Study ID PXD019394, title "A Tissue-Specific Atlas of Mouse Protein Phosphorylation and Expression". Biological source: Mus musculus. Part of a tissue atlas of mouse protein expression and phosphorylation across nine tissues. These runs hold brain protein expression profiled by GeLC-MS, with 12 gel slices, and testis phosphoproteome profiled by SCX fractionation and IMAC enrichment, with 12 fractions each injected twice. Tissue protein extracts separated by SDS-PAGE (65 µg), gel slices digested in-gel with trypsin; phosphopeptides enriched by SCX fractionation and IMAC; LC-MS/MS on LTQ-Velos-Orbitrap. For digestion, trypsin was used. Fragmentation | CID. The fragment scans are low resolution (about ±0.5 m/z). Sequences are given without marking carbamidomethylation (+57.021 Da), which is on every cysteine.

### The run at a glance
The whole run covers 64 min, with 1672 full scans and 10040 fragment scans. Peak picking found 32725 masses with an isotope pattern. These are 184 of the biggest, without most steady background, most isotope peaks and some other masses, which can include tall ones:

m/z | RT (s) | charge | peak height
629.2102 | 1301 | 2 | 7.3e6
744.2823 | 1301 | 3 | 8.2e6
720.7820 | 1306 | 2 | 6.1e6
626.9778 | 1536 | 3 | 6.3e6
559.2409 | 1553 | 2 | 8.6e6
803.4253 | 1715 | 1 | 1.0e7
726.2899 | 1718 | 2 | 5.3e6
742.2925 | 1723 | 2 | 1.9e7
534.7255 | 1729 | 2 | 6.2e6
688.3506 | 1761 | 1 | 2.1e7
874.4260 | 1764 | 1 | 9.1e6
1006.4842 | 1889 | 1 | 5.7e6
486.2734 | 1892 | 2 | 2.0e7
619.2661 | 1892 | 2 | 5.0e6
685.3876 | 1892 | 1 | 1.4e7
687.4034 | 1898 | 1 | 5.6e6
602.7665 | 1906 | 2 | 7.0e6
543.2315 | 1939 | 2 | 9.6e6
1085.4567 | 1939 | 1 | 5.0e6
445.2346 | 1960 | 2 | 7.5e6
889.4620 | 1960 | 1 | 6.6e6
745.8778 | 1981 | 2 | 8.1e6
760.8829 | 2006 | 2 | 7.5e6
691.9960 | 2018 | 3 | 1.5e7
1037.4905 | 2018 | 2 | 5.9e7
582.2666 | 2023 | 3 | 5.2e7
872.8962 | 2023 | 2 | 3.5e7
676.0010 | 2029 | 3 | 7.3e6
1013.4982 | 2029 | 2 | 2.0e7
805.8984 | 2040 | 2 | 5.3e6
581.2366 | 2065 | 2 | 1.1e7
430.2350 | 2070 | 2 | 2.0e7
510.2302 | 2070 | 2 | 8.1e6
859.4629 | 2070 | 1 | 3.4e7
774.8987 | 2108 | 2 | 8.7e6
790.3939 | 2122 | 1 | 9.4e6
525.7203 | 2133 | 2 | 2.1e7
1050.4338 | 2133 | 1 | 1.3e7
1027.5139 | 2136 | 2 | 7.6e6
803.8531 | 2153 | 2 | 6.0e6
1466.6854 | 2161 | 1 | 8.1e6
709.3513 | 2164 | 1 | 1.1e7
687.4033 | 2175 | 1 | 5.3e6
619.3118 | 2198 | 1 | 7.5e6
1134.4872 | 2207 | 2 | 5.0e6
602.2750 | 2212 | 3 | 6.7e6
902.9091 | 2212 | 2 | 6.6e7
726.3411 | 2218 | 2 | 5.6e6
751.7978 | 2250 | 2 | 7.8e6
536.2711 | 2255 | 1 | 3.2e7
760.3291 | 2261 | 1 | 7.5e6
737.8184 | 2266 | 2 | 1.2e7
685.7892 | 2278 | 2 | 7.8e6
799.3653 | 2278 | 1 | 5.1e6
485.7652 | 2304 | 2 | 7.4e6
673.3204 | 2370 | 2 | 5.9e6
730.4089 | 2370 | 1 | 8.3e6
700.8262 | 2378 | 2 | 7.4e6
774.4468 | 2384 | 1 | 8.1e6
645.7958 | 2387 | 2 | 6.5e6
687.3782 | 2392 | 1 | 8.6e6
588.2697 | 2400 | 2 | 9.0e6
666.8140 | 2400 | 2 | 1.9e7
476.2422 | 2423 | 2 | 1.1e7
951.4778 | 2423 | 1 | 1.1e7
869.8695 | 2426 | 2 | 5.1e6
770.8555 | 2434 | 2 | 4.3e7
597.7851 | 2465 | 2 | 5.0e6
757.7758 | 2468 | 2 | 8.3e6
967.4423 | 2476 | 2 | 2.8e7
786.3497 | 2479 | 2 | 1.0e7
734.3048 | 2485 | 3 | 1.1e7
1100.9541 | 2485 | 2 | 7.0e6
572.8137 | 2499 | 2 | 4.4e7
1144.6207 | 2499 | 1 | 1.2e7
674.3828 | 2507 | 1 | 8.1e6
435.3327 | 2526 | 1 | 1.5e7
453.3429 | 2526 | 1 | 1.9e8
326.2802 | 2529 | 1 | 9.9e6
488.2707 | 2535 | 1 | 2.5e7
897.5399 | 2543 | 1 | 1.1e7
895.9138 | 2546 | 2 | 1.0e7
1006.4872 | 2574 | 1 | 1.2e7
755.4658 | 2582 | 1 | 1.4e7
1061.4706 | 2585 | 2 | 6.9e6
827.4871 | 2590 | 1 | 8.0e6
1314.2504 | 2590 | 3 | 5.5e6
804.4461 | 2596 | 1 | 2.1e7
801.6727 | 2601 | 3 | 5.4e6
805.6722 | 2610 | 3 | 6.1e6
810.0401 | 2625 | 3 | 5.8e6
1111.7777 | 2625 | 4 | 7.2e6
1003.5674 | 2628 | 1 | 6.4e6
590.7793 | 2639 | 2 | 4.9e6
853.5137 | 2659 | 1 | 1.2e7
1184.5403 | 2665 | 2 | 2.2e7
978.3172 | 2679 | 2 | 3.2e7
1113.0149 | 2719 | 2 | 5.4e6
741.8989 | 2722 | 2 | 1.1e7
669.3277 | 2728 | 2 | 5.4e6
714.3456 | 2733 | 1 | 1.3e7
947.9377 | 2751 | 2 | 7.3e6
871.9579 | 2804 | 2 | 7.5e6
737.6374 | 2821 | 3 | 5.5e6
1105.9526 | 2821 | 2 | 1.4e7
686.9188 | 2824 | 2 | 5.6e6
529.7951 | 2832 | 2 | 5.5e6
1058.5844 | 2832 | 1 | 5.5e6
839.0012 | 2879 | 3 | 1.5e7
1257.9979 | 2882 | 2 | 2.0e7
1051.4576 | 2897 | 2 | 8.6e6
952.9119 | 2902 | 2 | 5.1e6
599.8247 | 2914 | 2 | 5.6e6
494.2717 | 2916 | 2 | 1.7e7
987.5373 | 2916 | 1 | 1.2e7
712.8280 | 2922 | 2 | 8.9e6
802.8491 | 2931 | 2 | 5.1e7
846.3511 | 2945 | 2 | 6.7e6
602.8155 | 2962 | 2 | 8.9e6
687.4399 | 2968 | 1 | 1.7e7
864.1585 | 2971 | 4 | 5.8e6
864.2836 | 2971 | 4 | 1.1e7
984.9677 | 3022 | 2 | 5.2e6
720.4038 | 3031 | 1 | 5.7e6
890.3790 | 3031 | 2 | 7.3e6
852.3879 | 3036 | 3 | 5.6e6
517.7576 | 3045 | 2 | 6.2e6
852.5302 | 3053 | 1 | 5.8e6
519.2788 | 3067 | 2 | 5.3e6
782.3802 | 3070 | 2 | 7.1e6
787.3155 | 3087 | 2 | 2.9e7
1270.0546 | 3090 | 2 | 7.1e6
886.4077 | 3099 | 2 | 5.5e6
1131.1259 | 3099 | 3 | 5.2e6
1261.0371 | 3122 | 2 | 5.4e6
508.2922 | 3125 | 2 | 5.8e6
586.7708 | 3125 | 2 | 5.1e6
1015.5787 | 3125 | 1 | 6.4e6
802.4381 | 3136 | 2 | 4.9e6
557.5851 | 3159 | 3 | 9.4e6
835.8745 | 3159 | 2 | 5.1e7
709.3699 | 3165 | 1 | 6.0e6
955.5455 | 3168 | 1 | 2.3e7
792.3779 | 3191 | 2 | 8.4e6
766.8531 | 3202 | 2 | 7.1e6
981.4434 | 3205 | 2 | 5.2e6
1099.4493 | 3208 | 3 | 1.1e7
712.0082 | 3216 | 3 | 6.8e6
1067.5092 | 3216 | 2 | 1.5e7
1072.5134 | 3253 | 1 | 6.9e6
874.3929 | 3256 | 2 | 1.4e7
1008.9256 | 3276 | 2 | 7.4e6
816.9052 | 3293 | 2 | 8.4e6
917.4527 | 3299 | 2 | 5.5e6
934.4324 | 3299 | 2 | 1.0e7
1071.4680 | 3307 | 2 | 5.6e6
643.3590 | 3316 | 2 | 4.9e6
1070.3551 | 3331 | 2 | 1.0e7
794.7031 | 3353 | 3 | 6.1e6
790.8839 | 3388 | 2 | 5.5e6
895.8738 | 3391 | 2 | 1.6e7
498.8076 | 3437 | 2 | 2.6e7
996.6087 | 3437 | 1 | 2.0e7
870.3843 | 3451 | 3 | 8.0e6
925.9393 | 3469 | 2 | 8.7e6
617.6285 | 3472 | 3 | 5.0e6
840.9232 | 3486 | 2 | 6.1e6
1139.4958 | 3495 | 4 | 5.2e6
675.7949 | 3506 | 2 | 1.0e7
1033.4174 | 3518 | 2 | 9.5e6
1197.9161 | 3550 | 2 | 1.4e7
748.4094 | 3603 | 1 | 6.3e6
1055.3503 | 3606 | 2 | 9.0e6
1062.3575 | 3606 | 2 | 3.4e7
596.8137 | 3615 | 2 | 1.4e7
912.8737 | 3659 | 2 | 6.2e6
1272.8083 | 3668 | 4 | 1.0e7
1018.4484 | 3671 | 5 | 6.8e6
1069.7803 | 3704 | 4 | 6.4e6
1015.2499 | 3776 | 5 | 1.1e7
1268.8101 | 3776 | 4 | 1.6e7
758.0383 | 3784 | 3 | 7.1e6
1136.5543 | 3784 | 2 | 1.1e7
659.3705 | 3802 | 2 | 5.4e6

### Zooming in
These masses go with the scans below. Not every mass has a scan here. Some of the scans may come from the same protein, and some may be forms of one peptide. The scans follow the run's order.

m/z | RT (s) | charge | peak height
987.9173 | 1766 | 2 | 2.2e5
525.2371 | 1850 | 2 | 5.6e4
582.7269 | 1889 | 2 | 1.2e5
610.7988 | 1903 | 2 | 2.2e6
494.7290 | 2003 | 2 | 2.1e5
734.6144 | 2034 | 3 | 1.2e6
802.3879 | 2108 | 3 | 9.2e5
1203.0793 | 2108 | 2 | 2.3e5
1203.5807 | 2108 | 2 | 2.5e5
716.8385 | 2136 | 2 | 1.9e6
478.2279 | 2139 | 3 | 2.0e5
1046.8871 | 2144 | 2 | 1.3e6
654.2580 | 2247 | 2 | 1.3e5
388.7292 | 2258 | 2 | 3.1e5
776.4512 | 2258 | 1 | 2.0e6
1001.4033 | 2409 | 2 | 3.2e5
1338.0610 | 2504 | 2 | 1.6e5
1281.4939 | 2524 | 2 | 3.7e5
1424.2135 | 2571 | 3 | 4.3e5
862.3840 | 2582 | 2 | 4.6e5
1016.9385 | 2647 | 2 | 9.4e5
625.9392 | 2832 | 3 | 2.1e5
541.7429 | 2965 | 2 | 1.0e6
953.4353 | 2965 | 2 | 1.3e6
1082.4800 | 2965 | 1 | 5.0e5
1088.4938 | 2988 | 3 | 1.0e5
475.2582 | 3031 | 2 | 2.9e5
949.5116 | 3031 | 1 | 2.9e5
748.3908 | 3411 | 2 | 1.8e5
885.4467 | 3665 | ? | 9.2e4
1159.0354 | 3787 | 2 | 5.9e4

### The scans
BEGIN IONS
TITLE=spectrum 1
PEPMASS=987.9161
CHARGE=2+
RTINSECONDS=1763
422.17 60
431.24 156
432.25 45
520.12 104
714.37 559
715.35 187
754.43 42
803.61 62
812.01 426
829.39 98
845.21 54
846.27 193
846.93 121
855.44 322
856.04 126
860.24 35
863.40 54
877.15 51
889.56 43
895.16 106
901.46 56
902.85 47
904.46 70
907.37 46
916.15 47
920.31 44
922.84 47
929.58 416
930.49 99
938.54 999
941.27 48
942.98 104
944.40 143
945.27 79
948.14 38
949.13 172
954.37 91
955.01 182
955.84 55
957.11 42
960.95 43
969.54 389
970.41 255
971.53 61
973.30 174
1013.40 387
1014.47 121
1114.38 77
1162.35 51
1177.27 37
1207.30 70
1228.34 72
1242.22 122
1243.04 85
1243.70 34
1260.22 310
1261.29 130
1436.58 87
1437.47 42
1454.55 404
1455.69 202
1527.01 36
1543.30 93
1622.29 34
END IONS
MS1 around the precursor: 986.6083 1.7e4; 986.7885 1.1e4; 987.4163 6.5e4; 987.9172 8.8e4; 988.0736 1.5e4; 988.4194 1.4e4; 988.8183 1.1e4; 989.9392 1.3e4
Best hit: S(ph)PSPAPENTPSDPADQGAR picked at isotope +1
Assignment confidence: 80%
Alternatives: SPS(ph)PAPENTPSDPADQGAR picked at isotope +1 - 20%
Protein: Zinc finger protein ZFPM1 (Zfpm1, O35615)
Ions assigned, assuming the first: 938.54 -> precursor-H3PO4++; 714.37 -> y(7); 812.01 -> y(16)++; 1454.55 -> y(14); 1013.40 -> y(10); 855.44 -> y(17)++; 1260.22 -> b(12); 1455.69 -> y(14) isotope; 715.35 -> y(7) isotope; 431.24 -> y(4); 944.40 -> b(9)-NH3; 1261.29 -> b(12) isotope; 1242.22 -> b(12)-H2O; 1014.47 -> y(10) isotope; 895.16 -> y(18)-H2O++; 520.12 -> b(5); 829.39 -> y(8); 1543.30 -> b(15); 1436.58 -> y(14)-H2O; 1243.04 -> b(12)-H2O isotope; 945.27 -> b(9)-NH3 isotope; 1114.38 -> y(11); 1228.34 -> y(12); 422.17 -> b(5)-H3PO4; 863.40 -> b(9)-H3PO4; 1162.35 -> b(12)-H3PO4; 432.25 -> y(4) isotope; 860.24 -> b(8)

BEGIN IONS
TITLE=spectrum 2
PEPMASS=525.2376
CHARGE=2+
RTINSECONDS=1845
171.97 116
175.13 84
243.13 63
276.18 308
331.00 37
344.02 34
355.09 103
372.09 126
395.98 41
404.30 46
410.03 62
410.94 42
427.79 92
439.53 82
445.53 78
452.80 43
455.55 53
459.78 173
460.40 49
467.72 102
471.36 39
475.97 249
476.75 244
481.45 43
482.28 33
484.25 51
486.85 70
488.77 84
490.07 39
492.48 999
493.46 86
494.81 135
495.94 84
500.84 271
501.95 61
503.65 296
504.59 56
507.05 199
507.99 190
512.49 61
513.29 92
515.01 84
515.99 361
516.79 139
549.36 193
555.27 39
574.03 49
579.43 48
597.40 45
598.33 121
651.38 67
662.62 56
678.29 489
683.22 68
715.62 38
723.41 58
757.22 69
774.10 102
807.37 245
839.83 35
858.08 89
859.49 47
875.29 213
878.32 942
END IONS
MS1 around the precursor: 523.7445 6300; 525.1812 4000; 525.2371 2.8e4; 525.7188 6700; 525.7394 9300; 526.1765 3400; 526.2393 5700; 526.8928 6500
Best hit: (carb)-QAEECITR
Assignment confidence: 90%
Protein: Glutathione S-transferase LANCL1 (Lancl1, O89112)
Ions assigned: 878.32 -> y(7); 678.29 -> y(5); 515.99 -> precursor-H2O++; 276.18 -> y(2); 807.37 -> y(6); 875.29 -> b(7); 549.36 -> y(4); 372.09 -> b(3); 171.97 -> b(1); 355.09 -> b(3)-NH3; 774.10 -> b(6); 175.13 -> y(1); 757.22 -> b(6)-NH3; 243.13 -> b(2); 484.25 -> b(4)-NH3; 404.30 -> y(6)++; 344.02 -> a(3)

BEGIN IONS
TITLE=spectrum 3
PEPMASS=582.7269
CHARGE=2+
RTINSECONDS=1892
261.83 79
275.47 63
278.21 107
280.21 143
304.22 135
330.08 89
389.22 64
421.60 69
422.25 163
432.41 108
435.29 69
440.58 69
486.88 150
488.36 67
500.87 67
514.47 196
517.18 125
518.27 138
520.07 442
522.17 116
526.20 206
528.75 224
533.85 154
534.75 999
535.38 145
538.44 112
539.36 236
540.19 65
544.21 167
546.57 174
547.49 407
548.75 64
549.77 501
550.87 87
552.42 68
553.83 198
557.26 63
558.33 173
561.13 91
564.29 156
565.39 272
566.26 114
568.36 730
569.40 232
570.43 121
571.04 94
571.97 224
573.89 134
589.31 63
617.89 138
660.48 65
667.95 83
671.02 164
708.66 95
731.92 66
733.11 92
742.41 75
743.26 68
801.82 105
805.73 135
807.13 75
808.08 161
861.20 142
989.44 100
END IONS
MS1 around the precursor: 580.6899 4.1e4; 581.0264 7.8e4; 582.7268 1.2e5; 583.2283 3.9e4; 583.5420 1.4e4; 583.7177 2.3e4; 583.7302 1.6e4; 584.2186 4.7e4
Best hit: (ac)-ADEEMDGAER
Assignment confidence: 98%
Protein: E3 ubiquitin-protein ligase UBR1 (Ubr1, O70481)
Ions assigned: 547.49 -> y(5); 526.20 -> y(9)++; 861.20 -> b(8); 304.22 -> y(2); 573.89 -> precursor-H2O++; 733.11 -> b(6); 330.08 -> a(3); 807.13 -> y(7)

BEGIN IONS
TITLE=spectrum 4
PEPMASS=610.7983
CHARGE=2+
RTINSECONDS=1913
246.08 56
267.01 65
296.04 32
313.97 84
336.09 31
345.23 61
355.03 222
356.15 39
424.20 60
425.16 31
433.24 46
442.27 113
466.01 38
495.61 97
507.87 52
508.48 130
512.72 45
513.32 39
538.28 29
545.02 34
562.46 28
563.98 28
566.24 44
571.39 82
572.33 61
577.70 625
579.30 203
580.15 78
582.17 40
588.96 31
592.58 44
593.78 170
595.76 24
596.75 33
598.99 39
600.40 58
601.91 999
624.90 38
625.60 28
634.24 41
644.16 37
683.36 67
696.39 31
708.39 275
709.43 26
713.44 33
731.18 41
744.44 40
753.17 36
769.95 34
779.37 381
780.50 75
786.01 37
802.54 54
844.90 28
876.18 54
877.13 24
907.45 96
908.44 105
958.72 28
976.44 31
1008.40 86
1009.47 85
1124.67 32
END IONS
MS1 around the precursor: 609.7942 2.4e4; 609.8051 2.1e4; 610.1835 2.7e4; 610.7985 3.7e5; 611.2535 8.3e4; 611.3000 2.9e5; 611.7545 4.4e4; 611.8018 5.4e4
Best hit: PDTQAEAYVAR
Assignment confidence: 99%
Protein: F-box/WD repeat-containing protein 9 (Fbxw9, F8VPX2)
Ions assigned: 601.91 -> precursor-H2O++; 779.37 -> y(7); 708.39 -> y(6); 355.03 -> y(6)++; 579.30 -> y(5); 442.27 -> b(4); 907.45 -> y(8); 1008.40 -> y(9); 313.97 -> b(3); 580.15 -> y(5) isotope; 780.50 -> y(7) isotope; 345.23 -> y(3); 424.20 -> b(4)-H2O; 246.08 -> y(2); 513.32 -> b(5); 713.44 -> b(7); 296.04 -> b(3)-H2O; 709.43 -> y(6) isotope

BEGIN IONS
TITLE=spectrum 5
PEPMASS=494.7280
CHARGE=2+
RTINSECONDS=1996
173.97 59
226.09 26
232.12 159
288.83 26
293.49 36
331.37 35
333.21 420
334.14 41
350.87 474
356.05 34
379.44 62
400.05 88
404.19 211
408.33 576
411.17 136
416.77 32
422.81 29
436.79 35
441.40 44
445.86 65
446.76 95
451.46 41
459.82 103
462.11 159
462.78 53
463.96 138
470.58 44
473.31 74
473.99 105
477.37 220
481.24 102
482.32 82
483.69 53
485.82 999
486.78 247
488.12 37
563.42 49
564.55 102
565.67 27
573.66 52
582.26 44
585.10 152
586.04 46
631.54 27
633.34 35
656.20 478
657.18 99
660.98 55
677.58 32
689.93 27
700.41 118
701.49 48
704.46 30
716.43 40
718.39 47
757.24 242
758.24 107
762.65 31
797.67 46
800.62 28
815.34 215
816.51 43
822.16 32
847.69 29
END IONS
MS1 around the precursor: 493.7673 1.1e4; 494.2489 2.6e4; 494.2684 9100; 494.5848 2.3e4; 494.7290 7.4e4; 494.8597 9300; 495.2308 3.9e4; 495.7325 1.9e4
Best hit: (ac)-MDPQAATGR
Assignment confidence: 90%
Protein: Coordinator of PRMT5 and differentiation stimulator (Coprs, Q9CQ13)
Ions assigned: 485.82 -> precursor-H2O++; 408.33 -> y(8)++; 656.20 -> b(6); 350.87 -> y(7)++; 333.21 -> y(3); 757.24 -> b(7); 815.34 -> y(8); 404.19 -> y(4); 232.12 -> y(2); 585.10 -> b(5); 700.41 -> y(7); 758.24 -> b(7) isotope; 657.18 -> b(6) isotope; 173.97 -> b(1); 701.49 -> y(7) isotope; 586.04 -> b(5) isotope; 816.51 -> y(8) isotope

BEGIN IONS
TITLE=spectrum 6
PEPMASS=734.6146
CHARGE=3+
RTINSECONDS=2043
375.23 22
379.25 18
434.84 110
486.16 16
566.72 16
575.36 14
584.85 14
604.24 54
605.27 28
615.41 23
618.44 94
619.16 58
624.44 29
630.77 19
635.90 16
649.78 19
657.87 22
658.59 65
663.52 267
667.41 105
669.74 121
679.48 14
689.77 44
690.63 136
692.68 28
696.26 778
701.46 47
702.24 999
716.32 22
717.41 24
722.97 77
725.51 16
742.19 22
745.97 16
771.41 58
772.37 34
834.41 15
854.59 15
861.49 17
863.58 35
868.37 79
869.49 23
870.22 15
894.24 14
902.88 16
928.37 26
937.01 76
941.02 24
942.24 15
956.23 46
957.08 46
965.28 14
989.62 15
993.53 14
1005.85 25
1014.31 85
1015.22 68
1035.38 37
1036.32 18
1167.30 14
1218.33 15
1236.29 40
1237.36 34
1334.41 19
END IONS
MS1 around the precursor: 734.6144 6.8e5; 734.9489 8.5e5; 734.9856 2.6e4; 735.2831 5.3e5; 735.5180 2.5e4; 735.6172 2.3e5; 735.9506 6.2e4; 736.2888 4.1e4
Best hit: SEIRESS(ph)PSNS(ph)PS(ph)PQGFR
Assignment confidence: 30%
Alternatives: SEIRESSPS(ph)NS(ph)PS(ph)PQGFR - 30%; SEIRES(ph)S(ph)PSNSPS(ph)PQGFR - 15%; SEIRESS(ph)PS(ph)NSPS(ph)PQGFR - 10%
Protein: Rab11 family-interacting protein 1 (Rab11fip1, Q9D620)
Ions assigned, assuming the first: 434.84 -> b(8)-H3PO4++ or y(7)++; 667.41 -> y(11)++ or b(12)-H3PO4++; 618.44 -> y(11)-H3PO4++ or y(10)++; 1014.31 -> b(17)++; 937.01 -> y(15)++; 604.24 -> y(5); 863.58 -> b(15)-H3PO4++; 605.27 -> y(5) isotope; 941.02 -> b(16)++; 615.41 -> b(5); 716.32 -> b(12)++

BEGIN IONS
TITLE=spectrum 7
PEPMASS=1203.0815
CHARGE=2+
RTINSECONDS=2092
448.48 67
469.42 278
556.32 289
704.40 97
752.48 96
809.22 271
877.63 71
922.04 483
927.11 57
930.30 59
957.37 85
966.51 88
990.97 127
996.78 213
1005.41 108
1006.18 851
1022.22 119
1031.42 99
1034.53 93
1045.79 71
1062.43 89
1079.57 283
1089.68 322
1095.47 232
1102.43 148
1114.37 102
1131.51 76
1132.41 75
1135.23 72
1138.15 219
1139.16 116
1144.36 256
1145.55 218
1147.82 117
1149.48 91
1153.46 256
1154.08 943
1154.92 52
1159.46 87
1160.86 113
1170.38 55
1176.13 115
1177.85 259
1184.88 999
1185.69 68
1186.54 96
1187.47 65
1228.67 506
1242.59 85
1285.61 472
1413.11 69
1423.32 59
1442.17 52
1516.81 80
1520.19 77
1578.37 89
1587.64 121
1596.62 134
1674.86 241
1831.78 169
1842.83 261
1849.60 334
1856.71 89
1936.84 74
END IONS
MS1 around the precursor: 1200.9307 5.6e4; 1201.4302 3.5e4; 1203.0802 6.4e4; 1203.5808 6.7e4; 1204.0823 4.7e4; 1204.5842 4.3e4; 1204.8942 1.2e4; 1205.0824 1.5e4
Best hit: NLS(ph)PAPASSSQGPPPQGPVSPGPAK
Assignment confidence: 99%
Protein: Endoplasmic reticulum junction formation protein lunapark (Lnpk, Q7TQ95)
Ions assigned: 1154.08 -> precursor-H3PO4++; 1006.18 -> y(22)++; 1228.67 -> y(13); 922.04 -> y(20)++; 1285.61 -> y(14); 1849.60 -> b(19); 1089.68 -> y(23)++; 556.32 -> y(6); 1079.57 -> b(12)-H3PO4; 469.42 -> y(5); 809.22 -> y(9); 1842.83 -> y(20); 1674.86 -> y(18); 1831.78 -> b(19)-H2O; 1102.43 -> b(11)-H2O; 1596.62 -> b(16); 1587.64 -> y(17); 752.48 -> y(8); 1034.53 -> y(11); 1149.48 -> a(12); 1159.46 -> b(12)-H2O; 957.37 -> y(21)++; 1131.51 -> y(12); 1936.84 -> b(20)

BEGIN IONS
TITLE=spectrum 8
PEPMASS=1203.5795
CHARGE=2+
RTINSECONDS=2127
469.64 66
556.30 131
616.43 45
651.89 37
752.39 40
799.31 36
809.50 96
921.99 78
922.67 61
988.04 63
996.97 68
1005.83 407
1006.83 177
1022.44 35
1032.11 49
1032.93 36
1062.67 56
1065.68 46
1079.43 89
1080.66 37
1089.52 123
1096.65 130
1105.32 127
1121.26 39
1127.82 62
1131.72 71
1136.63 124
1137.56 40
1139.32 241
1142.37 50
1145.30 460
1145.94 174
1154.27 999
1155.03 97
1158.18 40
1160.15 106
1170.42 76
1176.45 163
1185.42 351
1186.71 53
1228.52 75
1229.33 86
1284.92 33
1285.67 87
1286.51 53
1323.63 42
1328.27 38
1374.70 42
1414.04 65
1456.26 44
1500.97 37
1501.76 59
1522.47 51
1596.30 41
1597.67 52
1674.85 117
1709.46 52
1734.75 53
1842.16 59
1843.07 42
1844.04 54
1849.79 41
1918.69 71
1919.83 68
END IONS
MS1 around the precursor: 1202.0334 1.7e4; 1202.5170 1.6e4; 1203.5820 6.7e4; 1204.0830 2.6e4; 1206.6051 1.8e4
Best hit: NLS(ph)PAPASSSQGPPPQGPVSPGPAK picked at isotope +1
Assignment confidence: 98%
Protein: Endoplasmic reticulum junction formation protein lunapark (Lnpk, Q7TQ95)
Ions assigned: 1154.27 -> precursor-H3PO4++; 1005.83 -> y(22)++; 1145.94 -> y(24)++; 1176.45 -> b(13)-H3PO4; 556.30 -> y(6); 1089.52 -> y(23)++; 1674.85 -> y(18); 809.50 -> y(9); 1079.43 -> b(12)-H3PO4; 1285.67 -> y(14); 921.99 -> y(20)++; 1131.72 -> y(12); 1286.51 -> y(14) isotope; 1849.79 -> b(19); 752.39 -> y(8); 1022.44 -> b(11)-H3PO4

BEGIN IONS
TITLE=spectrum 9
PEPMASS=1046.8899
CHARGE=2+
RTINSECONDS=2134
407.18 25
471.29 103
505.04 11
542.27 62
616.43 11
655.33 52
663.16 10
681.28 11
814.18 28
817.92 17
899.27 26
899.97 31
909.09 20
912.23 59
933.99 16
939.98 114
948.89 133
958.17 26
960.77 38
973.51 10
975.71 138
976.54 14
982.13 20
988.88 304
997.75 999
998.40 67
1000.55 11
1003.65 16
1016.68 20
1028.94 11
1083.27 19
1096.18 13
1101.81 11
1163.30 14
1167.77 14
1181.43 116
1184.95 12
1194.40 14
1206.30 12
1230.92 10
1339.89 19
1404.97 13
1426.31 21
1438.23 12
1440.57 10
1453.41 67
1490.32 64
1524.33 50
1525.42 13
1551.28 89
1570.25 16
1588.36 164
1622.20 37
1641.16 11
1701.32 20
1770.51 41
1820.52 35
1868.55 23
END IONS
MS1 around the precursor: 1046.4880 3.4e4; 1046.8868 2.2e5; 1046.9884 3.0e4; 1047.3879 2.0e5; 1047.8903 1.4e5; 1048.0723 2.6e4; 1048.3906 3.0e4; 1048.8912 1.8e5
Best hit: HSS(ph)LPT(ph)ES(ph)DEDIAPAQR
Assignment confidence: 60%
Alternatives: HS(ph)SLPT(ph)ES(ph)DEDIAPAQR - 35%
Protein: AP-3 complex subunit delta-1 (Ap3d1, O54774)
Ions assigned, assuming the first: 997.75 -> precursor-H3PO4++; 1588.36 -> y(13); 1181.43 -> y(10); 471.29 -> y(4); 1551.28 -> b(12); 1453.41 -> b(12)-H3PO4; 1490.32 -> y(13)-H3PO4; 542.27 -> y(5); 912.23 -> b(7); 655.33 -> y(6); 1524.33 -> b(13)-H3PO4; 1770.51 -> y(15)-H3PO4; 1820.52 -> b(16)-H3PO4; 814.18 -> b(7)-H3PO4; 899.27 -> y(8); 407.18 -> b(4)-H3PO4; 1868.55 -> y(15); 1525.42 -> b(13)-H3PO4 isotope

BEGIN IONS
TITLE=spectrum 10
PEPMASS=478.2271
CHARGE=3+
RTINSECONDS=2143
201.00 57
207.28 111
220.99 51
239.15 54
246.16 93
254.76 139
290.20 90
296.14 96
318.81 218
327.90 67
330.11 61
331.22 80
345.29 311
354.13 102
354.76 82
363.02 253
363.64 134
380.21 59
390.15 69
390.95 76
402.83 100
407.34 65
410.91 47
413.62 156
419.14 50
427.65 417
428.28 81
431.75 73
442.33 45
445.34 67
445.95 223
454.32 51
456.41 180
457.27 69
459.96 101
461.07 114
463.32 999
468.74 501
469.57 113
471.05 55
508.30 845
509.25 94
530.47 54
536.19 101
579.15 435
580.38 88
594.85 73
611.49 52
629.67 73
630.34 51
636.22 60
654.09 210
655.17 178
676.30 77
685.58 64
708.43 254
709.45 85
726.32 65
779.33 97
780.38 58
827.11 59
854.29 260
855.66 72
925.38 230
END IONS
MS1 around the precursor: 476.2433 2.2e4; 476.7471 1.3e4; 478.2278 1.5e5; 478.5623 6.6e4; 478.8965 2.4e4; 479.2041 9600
Relative to scan 4, the neutral mass is about 212.08 Da heavier. Shared peaks include that scan's y(2), y(3), y(5), y(6), y(6)++ and y(7). Shifted by that mass: scan 4's b(4) to 654.09 (b(6) here), b(7) to 925.38 (b(9) here).
Best hit: PDPDTQAEAYVAR
Assignment confidence: 99%
Protein: F-box/WD repeat-containing protein 9 (Fbxw9, F8VPX2)
Ions assigned: 463.32 -> b(9)++; 508.30 -> y(4); 579.15 -> y(5); 427.65 -> b(8)++; 345.29 -> y(3); 854.29 -> b(8); 708.43 -> y(6); 363.02 -> b(7)++; 925.38 -> b(9); 318.81 -> b(6)-H2O++; 654.09 -> b(6); 779.33 -> y(7); 509.25 -> y(4) isotope; 246.16 -> y(2); 290.20 -> y(5)++; 709.45 -> y(6) isotope; 354.76 -> y(6)++; 390.15 -> y(7)++; 636.22 -> b(6)-H2O; 780.38 -> y(7) isotope

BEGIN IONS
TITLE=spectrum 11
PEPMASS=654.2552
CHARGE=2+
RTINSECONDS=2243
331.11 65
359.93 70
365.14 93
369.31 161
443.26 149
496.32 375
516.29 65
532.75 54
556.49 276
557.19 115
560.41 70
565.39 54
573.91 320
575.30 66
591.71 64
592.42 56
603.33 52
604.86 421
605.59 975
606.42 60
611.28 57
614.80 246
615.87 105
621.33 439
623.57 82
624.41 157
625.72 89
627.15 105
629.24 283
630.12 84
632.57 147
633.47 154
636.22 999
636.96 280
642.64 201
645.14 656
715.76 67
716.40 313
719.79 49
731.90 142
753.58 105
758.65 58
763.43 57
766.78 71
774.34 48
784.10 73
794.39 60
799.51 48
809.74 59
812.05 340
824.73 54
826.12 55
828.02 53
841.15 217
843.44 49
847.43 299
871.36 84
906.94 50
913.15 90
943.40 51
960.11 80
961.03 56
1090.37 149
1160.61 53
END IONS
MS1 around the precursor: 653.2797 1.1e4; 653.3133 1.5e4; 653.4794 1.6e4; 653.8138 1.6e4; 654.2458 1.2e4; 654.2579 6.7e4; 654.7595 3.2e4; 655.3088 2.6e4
Best hit: (carb)-DNSTMGYMM(ox)AK
Assignment confidence: 80%
Protein: Heat shock protein HSP 90-beta (Hsp90ab1, P11499), if the peptide is right
Ions assigned: 645.14 -> precursor-H2O++; 496.32 -> y(4); 716.40 -> y(6); 847.43 -> y(7); 443.26 -> b(4)-H2O; 1090.37 -> b(9); 365.14 -> y(3); 794.39 -> b(7)-H2O; 592.42 -> b(5); 943.40 -> b(8)

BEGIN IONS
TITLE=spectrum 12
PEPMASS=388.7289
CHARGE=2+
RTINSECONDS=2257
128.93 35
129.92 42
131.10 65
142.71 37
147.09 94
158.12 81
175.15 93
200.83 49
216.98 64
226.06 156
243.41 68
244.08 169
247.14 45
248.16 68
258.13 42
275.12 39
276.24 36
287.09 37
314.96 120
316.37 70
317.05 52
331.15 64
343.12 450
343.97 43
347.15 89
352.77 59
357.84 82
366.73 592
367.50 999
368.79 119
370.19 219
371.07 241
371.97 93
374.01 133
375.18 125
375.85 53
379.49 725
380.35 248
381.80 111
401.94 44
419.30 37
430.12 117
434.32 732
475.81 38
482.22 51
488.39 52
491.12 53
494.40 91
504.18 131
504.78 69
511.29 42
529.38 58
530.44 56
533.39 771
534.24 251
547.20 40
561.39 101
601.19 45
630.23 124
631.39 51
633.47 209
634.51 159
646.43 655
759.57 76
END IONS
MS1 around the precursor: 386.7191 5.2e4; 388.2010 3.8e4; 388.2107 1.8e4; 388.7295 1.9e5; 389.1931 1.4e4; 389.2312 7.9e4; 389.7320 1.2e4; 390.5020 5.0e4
Best hit: (carb)-SLVSVTK
Assignment confidence: 85%
Protein: Heat shock protein HSP 90-beta (Hsp90ab1, P11499)
Ions assigned: 533.39 -> y(5); 434.32 -> y(4); 379.49 -> precursor-H2O++; 646.43 -> y(6); 343.12 -> b(3); 534.24 -> y(5) isotope; 244.08 -> b(2); 226.06 -> b(2)-H2O; 630.23 -> b(6); 430.12 -> b(4); 147.09 -> y(1); 347.15 -> y(3); 248.16 -> y(2); 131.10 -> b(1); 529.38 -> b(5); 631.39 -> b(6) isotope; 511.29 -> b(5)-H2O

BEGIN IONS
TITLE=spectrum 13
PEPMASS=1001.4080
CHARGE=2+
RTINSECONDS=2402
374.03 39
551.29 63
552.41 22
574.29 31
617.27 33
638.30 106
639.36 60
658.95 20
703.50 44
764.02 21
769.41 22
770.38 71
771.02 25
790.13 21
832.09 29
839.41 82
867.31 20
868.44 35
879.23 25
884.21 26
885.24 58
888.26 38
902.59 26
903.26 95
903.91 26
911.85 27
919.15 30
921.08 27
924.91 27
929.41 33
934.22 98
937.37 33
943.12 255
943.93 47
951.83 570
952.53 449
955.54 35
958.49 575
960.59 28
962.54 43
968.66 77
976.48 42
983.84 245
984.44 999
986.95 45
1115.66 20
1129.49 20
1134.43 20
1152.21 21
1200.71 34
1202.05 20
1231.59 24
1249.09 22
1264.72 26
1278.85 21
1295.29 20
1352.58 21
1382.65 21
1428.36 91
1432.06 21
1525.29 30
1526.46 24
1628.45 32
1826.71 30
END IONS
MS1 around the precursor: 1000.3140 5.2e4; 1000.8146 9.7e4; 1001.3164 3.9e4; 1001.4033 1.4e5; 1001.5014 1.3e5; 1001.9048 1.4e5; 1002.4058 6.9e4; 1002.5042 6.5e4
Best hit: IIYDS(ph)DS(ph)ESEETVQVK
Assignment confidence: 40%
Alternatives: IIY(ph)DS(ph)DSESEETVQVK - 20%; IIYDSDS(ph)ES(ph)EETVQVK - 10%; IIYDS(ph)DSES(ph)EETVQVK - 10%
Protein: Replication factor C subunit 1 (Rfc1, P35601), if the peptide is right
Ions assigned, assuming the first: 952.53 -> precursor-H3PO4++; 1428.36 -> b(11); 839.41 -> y(14)-H3PO4++; 703.50 -> y(6); 374.03 -> y(3); 888.26 -> y(14)++; 1628.45 -> b(13); 769.41 -> b(6)-H2O; 1152.21 -> b(9)-H2O

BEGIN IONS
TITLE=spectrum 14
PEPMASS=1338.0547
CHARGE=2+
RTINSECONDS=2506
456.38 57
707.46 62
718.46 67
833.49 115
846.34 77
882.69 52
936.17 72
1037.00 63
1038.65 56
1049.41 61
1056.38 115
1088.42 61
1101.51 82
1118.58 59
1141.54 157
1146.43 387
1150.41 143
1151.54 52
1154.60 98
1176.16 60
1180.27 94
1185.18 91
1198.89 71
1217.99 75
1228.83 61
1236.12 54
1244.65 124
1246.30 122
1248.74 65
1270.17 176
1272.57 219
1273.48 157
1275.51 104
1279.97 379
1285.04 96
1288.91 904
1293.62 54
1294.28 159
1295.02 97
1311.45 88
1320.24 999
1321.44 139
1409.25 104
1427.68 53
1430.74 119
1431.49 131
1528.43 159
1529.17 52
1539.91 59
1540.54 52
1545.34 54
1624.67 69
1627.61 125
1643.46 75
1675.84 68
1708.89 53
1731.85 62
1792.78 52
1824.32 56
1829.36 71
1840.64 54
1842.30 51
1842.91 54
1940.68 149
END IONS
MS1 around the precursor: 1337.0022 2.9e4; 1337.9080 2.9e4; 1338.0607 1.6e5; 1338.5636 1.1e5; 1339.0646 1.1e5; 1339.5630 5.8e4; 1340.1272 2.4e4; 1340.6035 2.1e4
Best hit: YVLLNDQADDTGGS(ph)PSENRGAESEA
Assignment confidence: 98%
Protein: DCC-interacting protein 13-beta (Appl2, Q8K3G9)
Ions assigned: 1288.91 -> precursor-H3PO4++; 1146.43 -> y(11); 1272.57 -> y(13)-H3PO4; 1528.43 -> y(15); 1141.54 -> y(22)-H2O++; 1273.48 -> y(13)-H3PO4 isotope; 1940.68 -> y(19)-NH3; 1150.41 -> y(22)++; 1431.49 -> b(14)-H3PO4; 1244.65 -> b(24)-H3PO4++; 1430.74 -> y(15)-H3PO4; 833.49 -> y(8); 1180.27 -> b(23)-H3PO4++; 1101.51 -> y(22)-H3PO4++; 846.34 -> b(7); 1643.46 -> y(16); 718.46 -> b(6); 1248.74 -> b(11); 1731.85 -> y(18)-H3PO4; 1049.41 -> y(10); 1293.62 -> b(24)++; 1842.91 -> b(17); 1427.68 -> y(14)

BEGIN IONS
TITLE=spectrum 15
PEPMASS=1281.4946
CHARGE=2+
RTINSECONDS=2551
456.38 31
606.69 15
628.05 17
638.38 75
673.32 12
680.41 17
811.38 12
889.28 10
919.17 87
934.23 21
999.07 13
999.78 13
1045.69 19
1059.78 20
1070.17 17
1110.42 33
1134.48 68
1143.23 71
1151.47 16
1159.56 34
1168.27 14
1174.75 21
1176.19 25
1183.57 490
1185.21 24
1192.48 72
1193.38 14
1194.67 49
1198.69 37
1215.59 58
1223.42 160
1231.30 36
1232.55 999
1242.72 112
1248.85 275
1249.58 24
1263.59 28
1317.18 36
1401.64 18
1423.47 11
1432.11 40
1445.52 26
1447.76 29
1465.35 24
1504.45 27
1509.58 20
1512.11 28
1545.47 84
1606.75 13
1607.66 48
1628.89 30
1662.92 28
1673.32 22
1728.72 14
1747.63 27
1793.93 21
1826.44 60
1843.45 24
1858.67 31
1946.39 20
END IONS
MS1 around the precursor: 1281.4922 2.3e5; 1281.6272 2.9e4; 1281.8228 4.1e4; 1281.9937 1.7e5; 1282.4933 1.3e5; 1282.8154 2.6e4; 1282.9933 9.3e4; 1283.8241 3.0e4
Best hit: LRADS(ph)IS(ph)EEADS(ph)EPESSVLCK
Assignment confidence: 40%
Alternatives: LRADS(ph)IS(ph)EEADSEPES(ph)SVLCK - 40%; LRADS(ph)IS(ph)EEADSEPESS(ph)VLCK - 15%
Protein: Bromodomain and WD repeat-containing protein 1 (Brwd1, Q921C3)
Ions assigned, assuming the first: 1545.47 -> b(13)-H3PO4; 638.38 -> b(6)-H3PO4; 1134.48 -> b(10)-H3PO4; 1198.69 -> y(10)-NH3; 1159.56 -> b(20)-H3PO4++; 456.38 -> b(4); 1858.67 -> b(16)-H3PO4; 1176.19 -> y(20)-H3PO4++; 1249.58 -> b(11)-H3PO4; 1728.72 -> y(15)-H3PO4

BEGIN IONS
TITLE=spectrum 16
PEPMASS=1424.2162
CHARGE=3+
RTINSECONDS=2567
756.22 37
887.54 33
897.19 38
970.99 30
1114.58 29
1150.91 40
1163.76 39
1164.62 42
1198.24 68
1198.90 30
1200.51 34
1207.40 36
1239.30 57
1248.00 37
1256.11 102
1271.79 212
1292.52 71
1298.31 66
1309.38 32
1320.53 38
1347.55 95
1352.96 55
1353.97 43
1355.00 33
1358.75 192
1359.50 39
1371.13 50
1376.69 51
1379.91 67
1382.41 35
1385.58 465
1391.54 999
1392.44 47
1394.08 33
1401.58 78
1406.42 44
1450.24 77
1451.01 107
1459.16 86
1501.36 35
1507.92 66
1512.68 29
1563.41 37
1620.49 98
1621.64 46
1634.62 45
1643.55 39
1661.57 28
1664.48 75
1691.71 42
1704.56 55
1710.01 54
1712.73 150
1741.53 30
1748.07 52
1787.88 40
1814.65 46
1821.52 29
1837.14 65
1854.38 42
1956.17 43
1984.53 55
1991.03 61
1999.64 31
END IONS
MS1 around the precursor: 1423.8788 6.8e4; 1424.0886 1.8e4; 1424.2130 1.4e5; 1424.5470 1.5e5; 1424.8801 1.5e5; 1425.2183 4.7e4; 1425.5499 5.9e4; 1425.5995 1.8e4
Best hit: MLDGEN(deam)SVS(ph)QDDGTTEIAHQGLDCDEEEEACGS(ph)QVQR
Assignment confidence: 45%
Alternatives: MLDGENSVS(ph)QDDGTTEIAHQ(deam)GLDCDEEEEACGS(ph)QVQR - 25%; MLDGENSVS(ph)Q(deam)DDGTTEIAHQGLDCDEEEEACGS(ph)QVQR - 5%; MLDGENSVS(ph)QDDGTTEIAHQGLDCDEEEEACGS(ph)QVQR picked at isotope +1 - 5%
Protein: HORMA domain-containing protein 2 (Hormad2, Q5SQP1)
Ions assigned, assuming the first: 1391.54 -> precursor-H3PO4+++; 1385.58 -> b(25)++; 1271.79 -> y(22)-H3PO4++; 1712.73 -> y(29)++; 1256.11 -> y(21)++; 1620.49 -> y(28)-H2O++ or y(28)-NH3++; 1710.01 -> b(31)-H3PO4++; 1371.13 -> y(23)++; 1956.17 -> y(34)++; 1787.88 -> b(32)++; 1643.55 -> b(29)++; 1320.53 -> y(22)++; 887.54 -> y(8)-H3PO4; 1999.64 -> b(36)-H3PO4++; 1114.58 -> y(9)

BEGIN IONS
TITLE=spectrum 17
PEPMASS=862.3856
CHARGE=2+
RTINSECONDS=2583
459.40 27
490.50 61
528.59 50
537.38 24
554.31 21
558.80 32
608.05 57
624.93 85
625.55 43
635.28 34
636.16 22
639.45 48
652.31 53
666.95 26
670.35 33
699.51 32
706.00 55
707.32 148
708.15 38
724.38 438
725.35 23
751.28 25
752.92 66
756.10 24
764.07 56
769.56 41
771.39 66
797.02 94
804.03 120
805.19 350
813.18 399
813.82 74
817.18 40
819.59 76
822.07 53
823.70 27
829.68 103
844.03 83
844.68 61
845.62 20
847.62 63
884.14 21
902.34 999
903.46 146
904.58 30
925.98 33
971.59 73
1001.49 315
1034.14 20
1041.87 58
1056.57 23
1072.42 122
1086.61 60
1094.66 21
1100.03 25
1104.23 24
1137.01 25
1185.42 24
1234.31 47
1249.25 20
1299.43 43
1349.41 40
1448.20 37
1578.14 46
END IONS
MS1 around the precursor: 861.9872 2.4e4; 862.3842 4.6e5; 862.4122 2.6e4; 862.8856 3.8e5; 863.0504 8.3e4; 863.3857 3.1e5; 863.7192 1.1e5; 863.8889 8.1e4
Best hit: S(ph)PCNLAVPSEVDVEK
Assignment confidence: 98%
Protein: Transcription factor SPT20 homolog (Supt20h, Q7TT00)
Ions assigned: 902.34 -> y(8); 724.38 -> b(7)-H3PO4; 813.18 -> precursor-H3PO4++; 805.19 -> y(7); 1001.49 -> y(9); 903.46 -> y(8) isotope; 1072.42 -> y(10); 804.03 -> b(7)-H2O; 624.93 -> b(6)-H3PO4; 706.00 -> b(6)-NH3; 652.31 -> b(5); 1234.31 -> b(11); 1349.41 -> b(12); 635.28 -> b(5)-NH3; 1185.42 -> y(11); 725.35 -> b(7)-H3PO4 isotope; 554.31 -> b(5)-H3PO4

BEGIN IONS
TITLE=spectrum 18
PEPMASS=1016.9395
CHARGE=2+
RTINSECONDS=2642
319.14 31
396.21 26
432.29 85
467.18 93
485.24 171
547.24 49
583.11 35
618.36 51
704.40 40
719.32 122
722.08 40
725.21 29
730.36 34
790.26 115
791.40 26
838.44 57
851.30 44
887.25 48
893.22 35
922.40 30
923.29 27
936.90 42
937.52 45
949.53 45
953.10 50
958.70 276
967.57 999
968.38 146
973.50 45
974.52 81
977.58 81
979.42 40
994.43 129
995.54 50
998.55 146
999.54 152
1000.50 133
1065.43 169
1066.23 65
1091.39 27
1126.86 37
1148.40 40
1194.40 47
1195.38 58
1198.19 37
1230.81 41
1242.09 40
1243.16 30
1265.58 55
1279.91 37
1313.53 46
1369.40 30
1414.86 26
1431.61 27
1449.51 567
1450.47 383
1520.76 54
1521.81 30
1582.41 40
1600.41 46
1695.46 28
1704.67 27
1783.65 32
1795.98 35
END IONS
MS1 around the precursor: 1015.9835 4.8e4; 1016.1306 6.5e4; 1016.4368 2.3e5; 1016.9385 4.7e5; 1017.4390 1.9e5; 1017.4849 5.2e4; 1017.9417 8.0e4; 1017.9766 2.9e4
Best hit: SS(ph)QEAPSAEAGFATADLSGR picked at isotope +1
Assignment confidence: 55%
Alternatives: S(ph)SQEAPSAEAGFATADLSGR picked at isotope +1 - 45%
Protein: Coordinator of PRMT5 and differentiation stimulator (Coprs, Q9CQ13)
Ions assigned, assuming the first: 967.57 -> precursor-H3PO4++; 1449.51 -> y(15); 1450.47 -> y(15) isotope; 485.24 -> b(5)-H3PO4; 1065.43 -> y(11); 994.43 -> y(10); 719.32 -> y(7); 790.26 -> y(8); 432.29 -> y(4); 977.58 -> y(10)-NH3; 1066.23 -> y(11) isotope; 838.44 -> b(8); 1265.58 -> y(13); 1520.76 -> y(16); 618.36 -> y(6); 995.54 -> y(10) isotope; 547.24 -> y(5); 1194.40 -> y(12); 1313.53 -> b(13); 1600.41 -> b(16); 937.52 -> y(9); 583.11 -> b(5); 1783.65 -> b(18)-NH3; 319.14 -> y(3); 1521.81 -> y(16) isotope; 1431.61 -> y(15)-H2O; 791.40 -> y(8) isotope

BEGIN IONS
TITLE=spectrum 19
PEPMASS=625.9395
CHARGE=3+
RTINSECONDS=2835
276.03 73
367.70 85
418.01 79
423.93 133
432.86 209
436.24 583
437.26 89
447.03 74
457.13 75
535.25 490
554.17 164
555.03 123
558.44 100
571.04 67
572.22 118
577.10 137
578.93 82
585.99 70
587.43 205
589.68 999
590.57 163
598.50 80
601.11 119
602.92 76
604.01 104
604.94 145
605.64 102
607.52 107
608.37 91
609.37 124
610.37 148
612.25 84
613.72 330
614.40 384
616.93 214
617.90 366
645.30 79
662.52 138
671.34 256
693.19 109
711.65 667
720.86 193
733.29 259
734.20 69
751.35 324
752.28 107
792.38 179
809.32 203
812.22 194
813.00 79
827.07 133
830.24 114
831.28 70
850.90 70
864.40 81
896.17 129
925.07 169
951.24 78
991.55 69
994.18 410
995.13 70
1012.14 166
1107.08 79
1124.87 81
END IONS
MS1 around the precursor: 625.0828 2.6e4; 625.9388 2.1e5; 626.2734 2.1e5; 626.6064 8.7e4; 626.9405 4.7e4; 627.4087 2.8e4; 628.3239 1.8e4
Best hit: LTS(ph)DAEDLSLESVCTR
Assignment confidence: 80%
Alternatives: LT(ph)SDAEDLSLESVCTR - 15%
Protein: Bromodomain and WD repeat-containing protein 1 (Brwd1, Q921C3)
Ions assigned, assuming the first: 711.65 -> b(13)-H2O++; 436.24 -> y(3); 535.25 -> y(4); 751.35 -> y(6); 733.29 -> y(6)-H2O; 671.34 -> b(12)++; 432.86 -> y(7)++; 812.22 -> b(7); 720.86 -> b(13)++; 554.17 -> b(10)-H2O++; 752.28 -> y(6) isotope; 437.26 -> y(3) isotope; 578.93 -> b(11)-H3PO4++; 864.40 -> y(7); 418.01 -> y(3)-H2O; 951.24 -> y(8); 276.03 -> y(2)

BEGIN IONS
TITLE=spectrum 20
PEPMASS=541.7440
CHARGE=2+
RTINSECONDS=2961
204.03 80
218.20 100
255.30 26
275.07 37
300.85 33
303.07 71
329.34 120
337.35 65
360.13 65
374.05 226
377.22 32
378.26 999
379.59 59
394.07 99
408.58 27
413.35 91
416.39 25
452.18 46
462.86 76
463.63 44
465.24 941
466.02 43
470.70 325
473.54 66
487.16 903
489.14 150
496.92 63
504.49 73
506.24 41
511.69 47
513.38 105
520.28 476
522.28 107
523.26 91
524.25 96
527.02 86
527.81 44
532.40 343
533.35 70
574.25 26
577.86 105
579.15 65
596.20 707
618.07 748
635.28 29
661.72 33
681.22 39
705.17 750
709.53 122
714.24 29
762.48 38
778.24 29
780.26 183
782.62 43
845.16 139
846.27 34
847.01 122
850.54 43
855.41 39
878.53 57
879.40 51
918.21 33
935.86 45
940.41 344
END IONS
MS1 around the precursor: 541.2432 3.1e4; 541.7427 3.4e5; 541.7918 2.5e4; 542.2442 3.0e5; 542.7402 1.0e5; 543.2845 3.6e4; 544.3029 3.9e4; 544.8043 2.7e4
Best hit: (carb)-VCALMSCAK
Assignment confidence: 90%
Protein: Aldo-keto reductase family 1 member B1 (Akr1b1, P45376)
Ions assigned: 378.26 -> y(3); 465.24 -> y(4); 487.16 -> b(4); 705.17 -> b(6); 618.07 -> b(5); 596.20 -> y(5); 940.41 -> y(8); 532.40 -> precursor-H2O++; 470.70 -> y(8)++; 374.05 -> b(3); 780.26 -> y(7); 709.53 -> y(6); 218.20 -> y(2); 303.07 -> b(2); 579.15 -> y(5)-NH3; 360.13 -> y(3)-H2O; 275.07 -> a(2); 918.21 -> b(8)-H2O

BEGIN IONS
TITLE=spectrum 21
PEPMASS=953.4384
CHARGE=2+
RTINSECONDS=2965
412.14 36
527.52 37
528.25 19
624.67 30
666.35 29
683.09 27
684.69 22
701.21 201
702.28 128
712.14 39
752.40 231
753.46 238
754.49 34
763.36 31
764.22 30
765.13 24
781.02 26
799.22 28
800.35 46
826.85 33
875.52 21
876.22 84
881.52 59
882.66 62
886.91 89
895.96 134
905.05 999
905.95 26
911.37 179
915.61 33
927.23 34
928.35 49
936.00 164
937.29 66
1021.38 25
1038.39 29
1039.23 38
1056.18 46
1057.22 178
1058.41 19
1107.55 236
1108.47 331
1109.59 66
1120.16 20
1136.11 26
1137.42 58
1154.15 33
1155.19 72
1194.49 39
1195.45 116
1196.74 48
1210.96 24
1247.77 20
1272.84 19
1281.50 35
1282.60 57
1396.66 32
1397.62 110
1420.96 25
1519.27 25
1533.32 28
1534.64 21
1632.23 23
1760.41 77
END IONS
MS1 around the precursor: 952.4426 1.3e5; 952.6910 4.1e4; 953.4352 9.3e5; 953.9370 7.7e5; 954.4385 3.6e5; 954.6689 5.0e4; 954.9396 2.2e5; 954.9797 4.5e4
Best hit: GVS(ph)WDSSPEEPGPLLQK
Assignment confidence: 98%
Protein: Inositol 1,4,5-triphosphate receptor associated 1 (Irag1, Q9WUX5)
Ions assigned: 1107.55 -> y(10); 752.40 -> y(7); 701.21 -> b(7)-H3PO4; 876.22 -> y(16)-H3PO4++; 881.52 -> y(8); 1056.18 -> b(10)-H3PO4; 712.14 -> b(6); 1194.49 -> y(11); 412.14 -> b(4)-H3PO4; 1281.50 -> y(12); 927.23 -> b(9)-H3PO4; 1396.66 -> y(13); 799.22 -> b(7); 875.52 -> y(15)++

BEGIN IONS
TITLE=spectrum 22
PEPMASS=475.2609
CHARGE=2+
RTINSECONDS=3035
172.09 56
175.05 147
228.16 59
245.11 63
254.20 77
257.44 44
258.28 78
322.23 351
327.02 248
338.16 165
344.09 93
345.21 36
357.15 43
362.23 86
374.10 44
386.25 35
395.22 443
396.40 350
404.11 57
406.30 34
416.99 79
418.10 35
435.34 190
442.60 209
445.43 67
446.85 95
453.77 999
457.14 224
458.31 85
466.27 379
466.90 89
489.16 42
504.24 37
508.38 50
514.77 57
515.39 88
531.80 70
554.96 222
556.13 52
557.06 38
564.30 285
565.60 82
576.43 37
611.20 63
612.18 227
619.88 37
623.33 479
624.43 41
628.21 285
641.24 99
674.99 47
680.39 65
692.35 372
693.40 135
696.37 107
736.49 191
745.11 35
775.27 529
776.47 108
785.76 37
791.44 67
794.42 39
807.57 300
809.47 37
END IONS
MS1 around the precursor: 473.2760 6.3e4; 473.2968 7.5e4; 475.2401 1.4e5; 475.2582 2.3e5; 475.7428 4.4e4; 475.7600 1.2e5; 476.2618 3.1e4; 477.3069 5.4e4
Best hit: (carb)-VAIDLGYR
Assignment confidence: 90%
Protein: Aldo-keto reductase family 1 member B1 (Akr1b1, P45376)
Ions assigned: 775.27 -> b(7); 623.33 -> y(5); 395.22 -> y(3); 466.27 -> precursor-H2O++; 807.57 -> y(7); 327.02 -> b(3); 612.18 -> b(6); 736.49 -> y(6); 338.16 -> y(2); 175.05 -> y(1); 776.47 -> b(7) isotope; 508.38 -> y(4); 624.43 -> y(5) isotope

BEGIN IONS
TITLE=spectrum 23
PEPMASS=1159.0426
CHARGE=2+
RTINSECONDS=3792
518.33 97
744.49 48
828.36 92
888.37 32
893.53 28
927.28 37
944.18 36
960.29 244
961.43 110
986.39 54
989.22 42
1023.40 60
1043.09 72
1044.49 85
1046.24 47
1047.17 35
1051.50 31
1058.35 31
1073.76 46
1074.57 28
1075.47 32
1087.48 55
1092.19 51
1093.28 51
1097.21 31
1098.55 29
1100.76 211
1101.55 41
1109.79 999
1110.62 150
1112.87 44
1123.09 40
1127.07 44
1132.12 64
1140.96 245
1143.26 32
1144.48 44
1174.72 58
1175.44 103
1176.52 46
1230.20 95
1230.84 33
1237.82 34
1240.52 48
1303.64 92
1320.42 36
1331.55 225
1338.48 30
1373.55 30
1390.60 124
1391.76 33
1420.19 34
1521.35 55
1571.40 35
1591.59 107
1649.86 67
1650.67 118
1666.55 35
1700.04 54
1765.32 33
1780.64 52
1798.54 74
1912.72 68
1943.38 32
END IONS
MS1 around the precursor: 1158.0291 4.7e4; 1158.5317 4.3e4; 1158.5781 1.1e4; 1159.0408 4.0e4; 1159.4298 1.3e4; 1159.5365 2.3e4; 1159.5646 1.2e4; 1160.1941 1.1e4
Best hit: AAQS(ph)LDEMSQ(deam)TITDLLNEQK picked at isotope +1
Assignment confidence: 55%
Alternatives: AAQS(ph)LDEMSQTITDLLN(deam)EQK picked at isotope +1 - 30%
Protein: RB1-inducible coiled-coil protein 1 (Rb1cc1, Q9ESK9)
Ions assigned, assuming the first: 1109.79 -> precursor-H3PO4++; 960.29 -> y(8); 1390.60 -> y(12); 1650.67 -> y(14); 961.43 -> y(8) isotope; 518.33 -> y(4); 1303.64 -> y(11); 828.36 -> b(8)-H3PO4; 1044.49 -> b(10)-H3PO4; 1798.54 -> b(16); 1912.72 -> b(17); 1023.40 -> y(17)++; 1174.72 -> y(10); 1087.48 -> y(18)++; 1780.64 -> b(16)-H2O; 744.49 -> y(6); 1123.09 -> y(19)++; 1391.76 -> y(12) isotope; 1373.55 -> y(12)-NH3; 1338.48 -> b(12)-H2O

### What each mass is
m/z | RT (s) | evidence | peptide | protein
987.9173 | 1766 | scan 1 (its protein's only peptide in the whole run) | S(ph)PSPAPENTPSDPADQGAR picked at isotope +1 (site uncertain) | Zfpm1 (rests on one peptide)
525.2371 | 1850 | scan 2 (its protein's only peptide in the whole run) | (carb)-QAEECITR | Lancl1 (rests on one peptide)
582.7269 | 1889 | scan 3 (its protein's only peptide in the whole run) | (ac)-ADEEMDGAER | Ubr1 (rests on one peptide)
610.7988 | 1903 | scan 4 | PDTQAEAYVAR | Fbxw9
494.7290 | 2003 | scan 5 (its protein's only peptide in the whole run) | (ac)-MDPQAATGR | Coprs (rests on one peptide)
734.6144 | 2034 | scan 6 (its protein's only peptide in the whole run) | SEIRESS(ph)PSNS(ph)PS(ph)PQGFR (site uncertain) | Rab11fip1 (rests on one peptide)
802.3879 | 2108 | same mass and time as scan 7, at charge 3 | NLS(ph)PAPASSSQGPPPQGPVSPGPAK | Lnpk
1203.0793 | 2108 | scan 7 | NLS(ph)PAPASSSQGPPPQGPVSPGPAK | Lnpk
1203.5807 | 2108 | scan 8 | NLS(ph)PAPASSSQGPPPQGPVSPGPAK picked at isotope +1 | Lnpk
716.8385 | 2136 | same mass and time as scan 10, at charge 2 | PDPDTQAEAYVAR | Fbxw9
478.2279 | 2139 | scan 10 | PDPDTQAEAYVAR | Fbxw9
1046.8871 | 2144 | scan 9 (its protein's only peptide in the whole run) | HSS(ph)LPT(ph)ES(ph)DEDIAPAQR (site uncertain) | Ap3d1 (rests on one peptide)
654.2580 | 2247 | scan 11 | (carb)-DNSTMGYMM(ox)AK (uncertain) | Hsp90ab1, if the peptide is right
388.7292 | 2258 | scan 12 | (carb)-SLVSVTK | Hsp90ab1
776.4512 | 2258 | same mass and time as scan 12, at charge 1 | (carb)-SLVSVTK | Hsp90ab1
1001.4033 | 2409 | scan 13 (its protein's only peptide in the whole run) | IIYDS(ph)DS(ph)ESEETVQVK (only a guess) | Rfc1, if the peptide is right (rests on one peptide)
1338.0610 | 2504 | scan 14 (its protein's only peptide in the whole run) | YVLLNDQADDTGGS(ph)PSENRGAESEA | Appl2 (rests on one peptide)
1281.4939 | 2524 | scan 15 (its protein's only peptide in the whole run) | LRADS(ph)IS(ph)EEADS(ph)EPESSVLCK (site uncertain) | Brwd1 (rests on one peptide)
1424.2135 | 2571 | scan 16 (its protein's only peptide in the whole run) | MLDGEN(deam)SVS(ph)QDDGTTEIAHQGLDCDEEEEACGS(ph)QVQR (uncertain) | Hormad2 (rests on one peptide)
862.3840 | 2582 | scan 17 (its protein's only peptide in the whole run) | S(ph)PCNLAVPSEVDVEK | Supt20h (rests on one peptide)
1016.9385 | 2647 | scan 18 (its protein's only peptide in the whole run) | SS(ph)QEAPSAEAGFATADLSGR picked at isotope +1 (site uncertain) | Coprs (rests on one peptide)
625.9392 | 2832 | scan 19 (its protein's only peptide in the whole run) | LTS(ph)DAEDLSLESVCTR (site uncertain) | Brwd1 (rests on one peptide)
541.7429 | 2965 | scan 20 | (carb)-VCALMSCAK | Akr1b1
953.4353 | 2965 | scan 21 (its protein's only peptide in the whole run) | GVS(ph)WDSSPEEPGPLLQK | Irag1 (rests on one peptide)
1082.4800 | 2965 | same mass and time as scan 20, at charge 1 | (carb)-VCALMSCAK | Akr1b1
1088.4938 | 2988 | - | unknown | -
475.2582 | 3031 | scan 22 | (carb)-VAIDLGYR | Akr1b1
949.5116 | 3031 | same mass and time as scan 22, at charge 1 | (carb)-VAIDLGYR | Akr1b1
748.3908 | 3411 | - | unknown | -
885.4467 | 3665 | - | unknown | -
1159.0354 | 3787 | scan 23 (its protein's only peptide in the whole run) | AAQS(ph)LDEMSQ(deam)TITDLLNEQK picked at isotope +1 (uncertain) | Rb1cc1 (rests on one peptide)

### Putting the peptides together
- Scans 4 and 10: 2 peptides of F-box/WD repeat-containing protein 9 (Fbxw9, F8VPX2). These scans cover residues 24-36 of its 458 residues.
- Scans 5 and 18: 2 peptides of Coordinator of PRMT5 and differentiation stimulator (Coprs, Q9CQ13). These scans cover residues 1-9 and 15-34 of its 173 residues.
- Scans 15 and 19: 2 peptides of Bromodomain and WD repeat-containing protein 1 (Brwd1, Q921C3). These scans cover residues 1778-1798 and 1925-1940 of its 2304 residues.
- Scans 20 and 22: 2 peptides of Aldo-keto reductase family 1 member B1 (Akr1b1, P45376). These scans cover residues 34-41 and 298-306 of its 316 residues.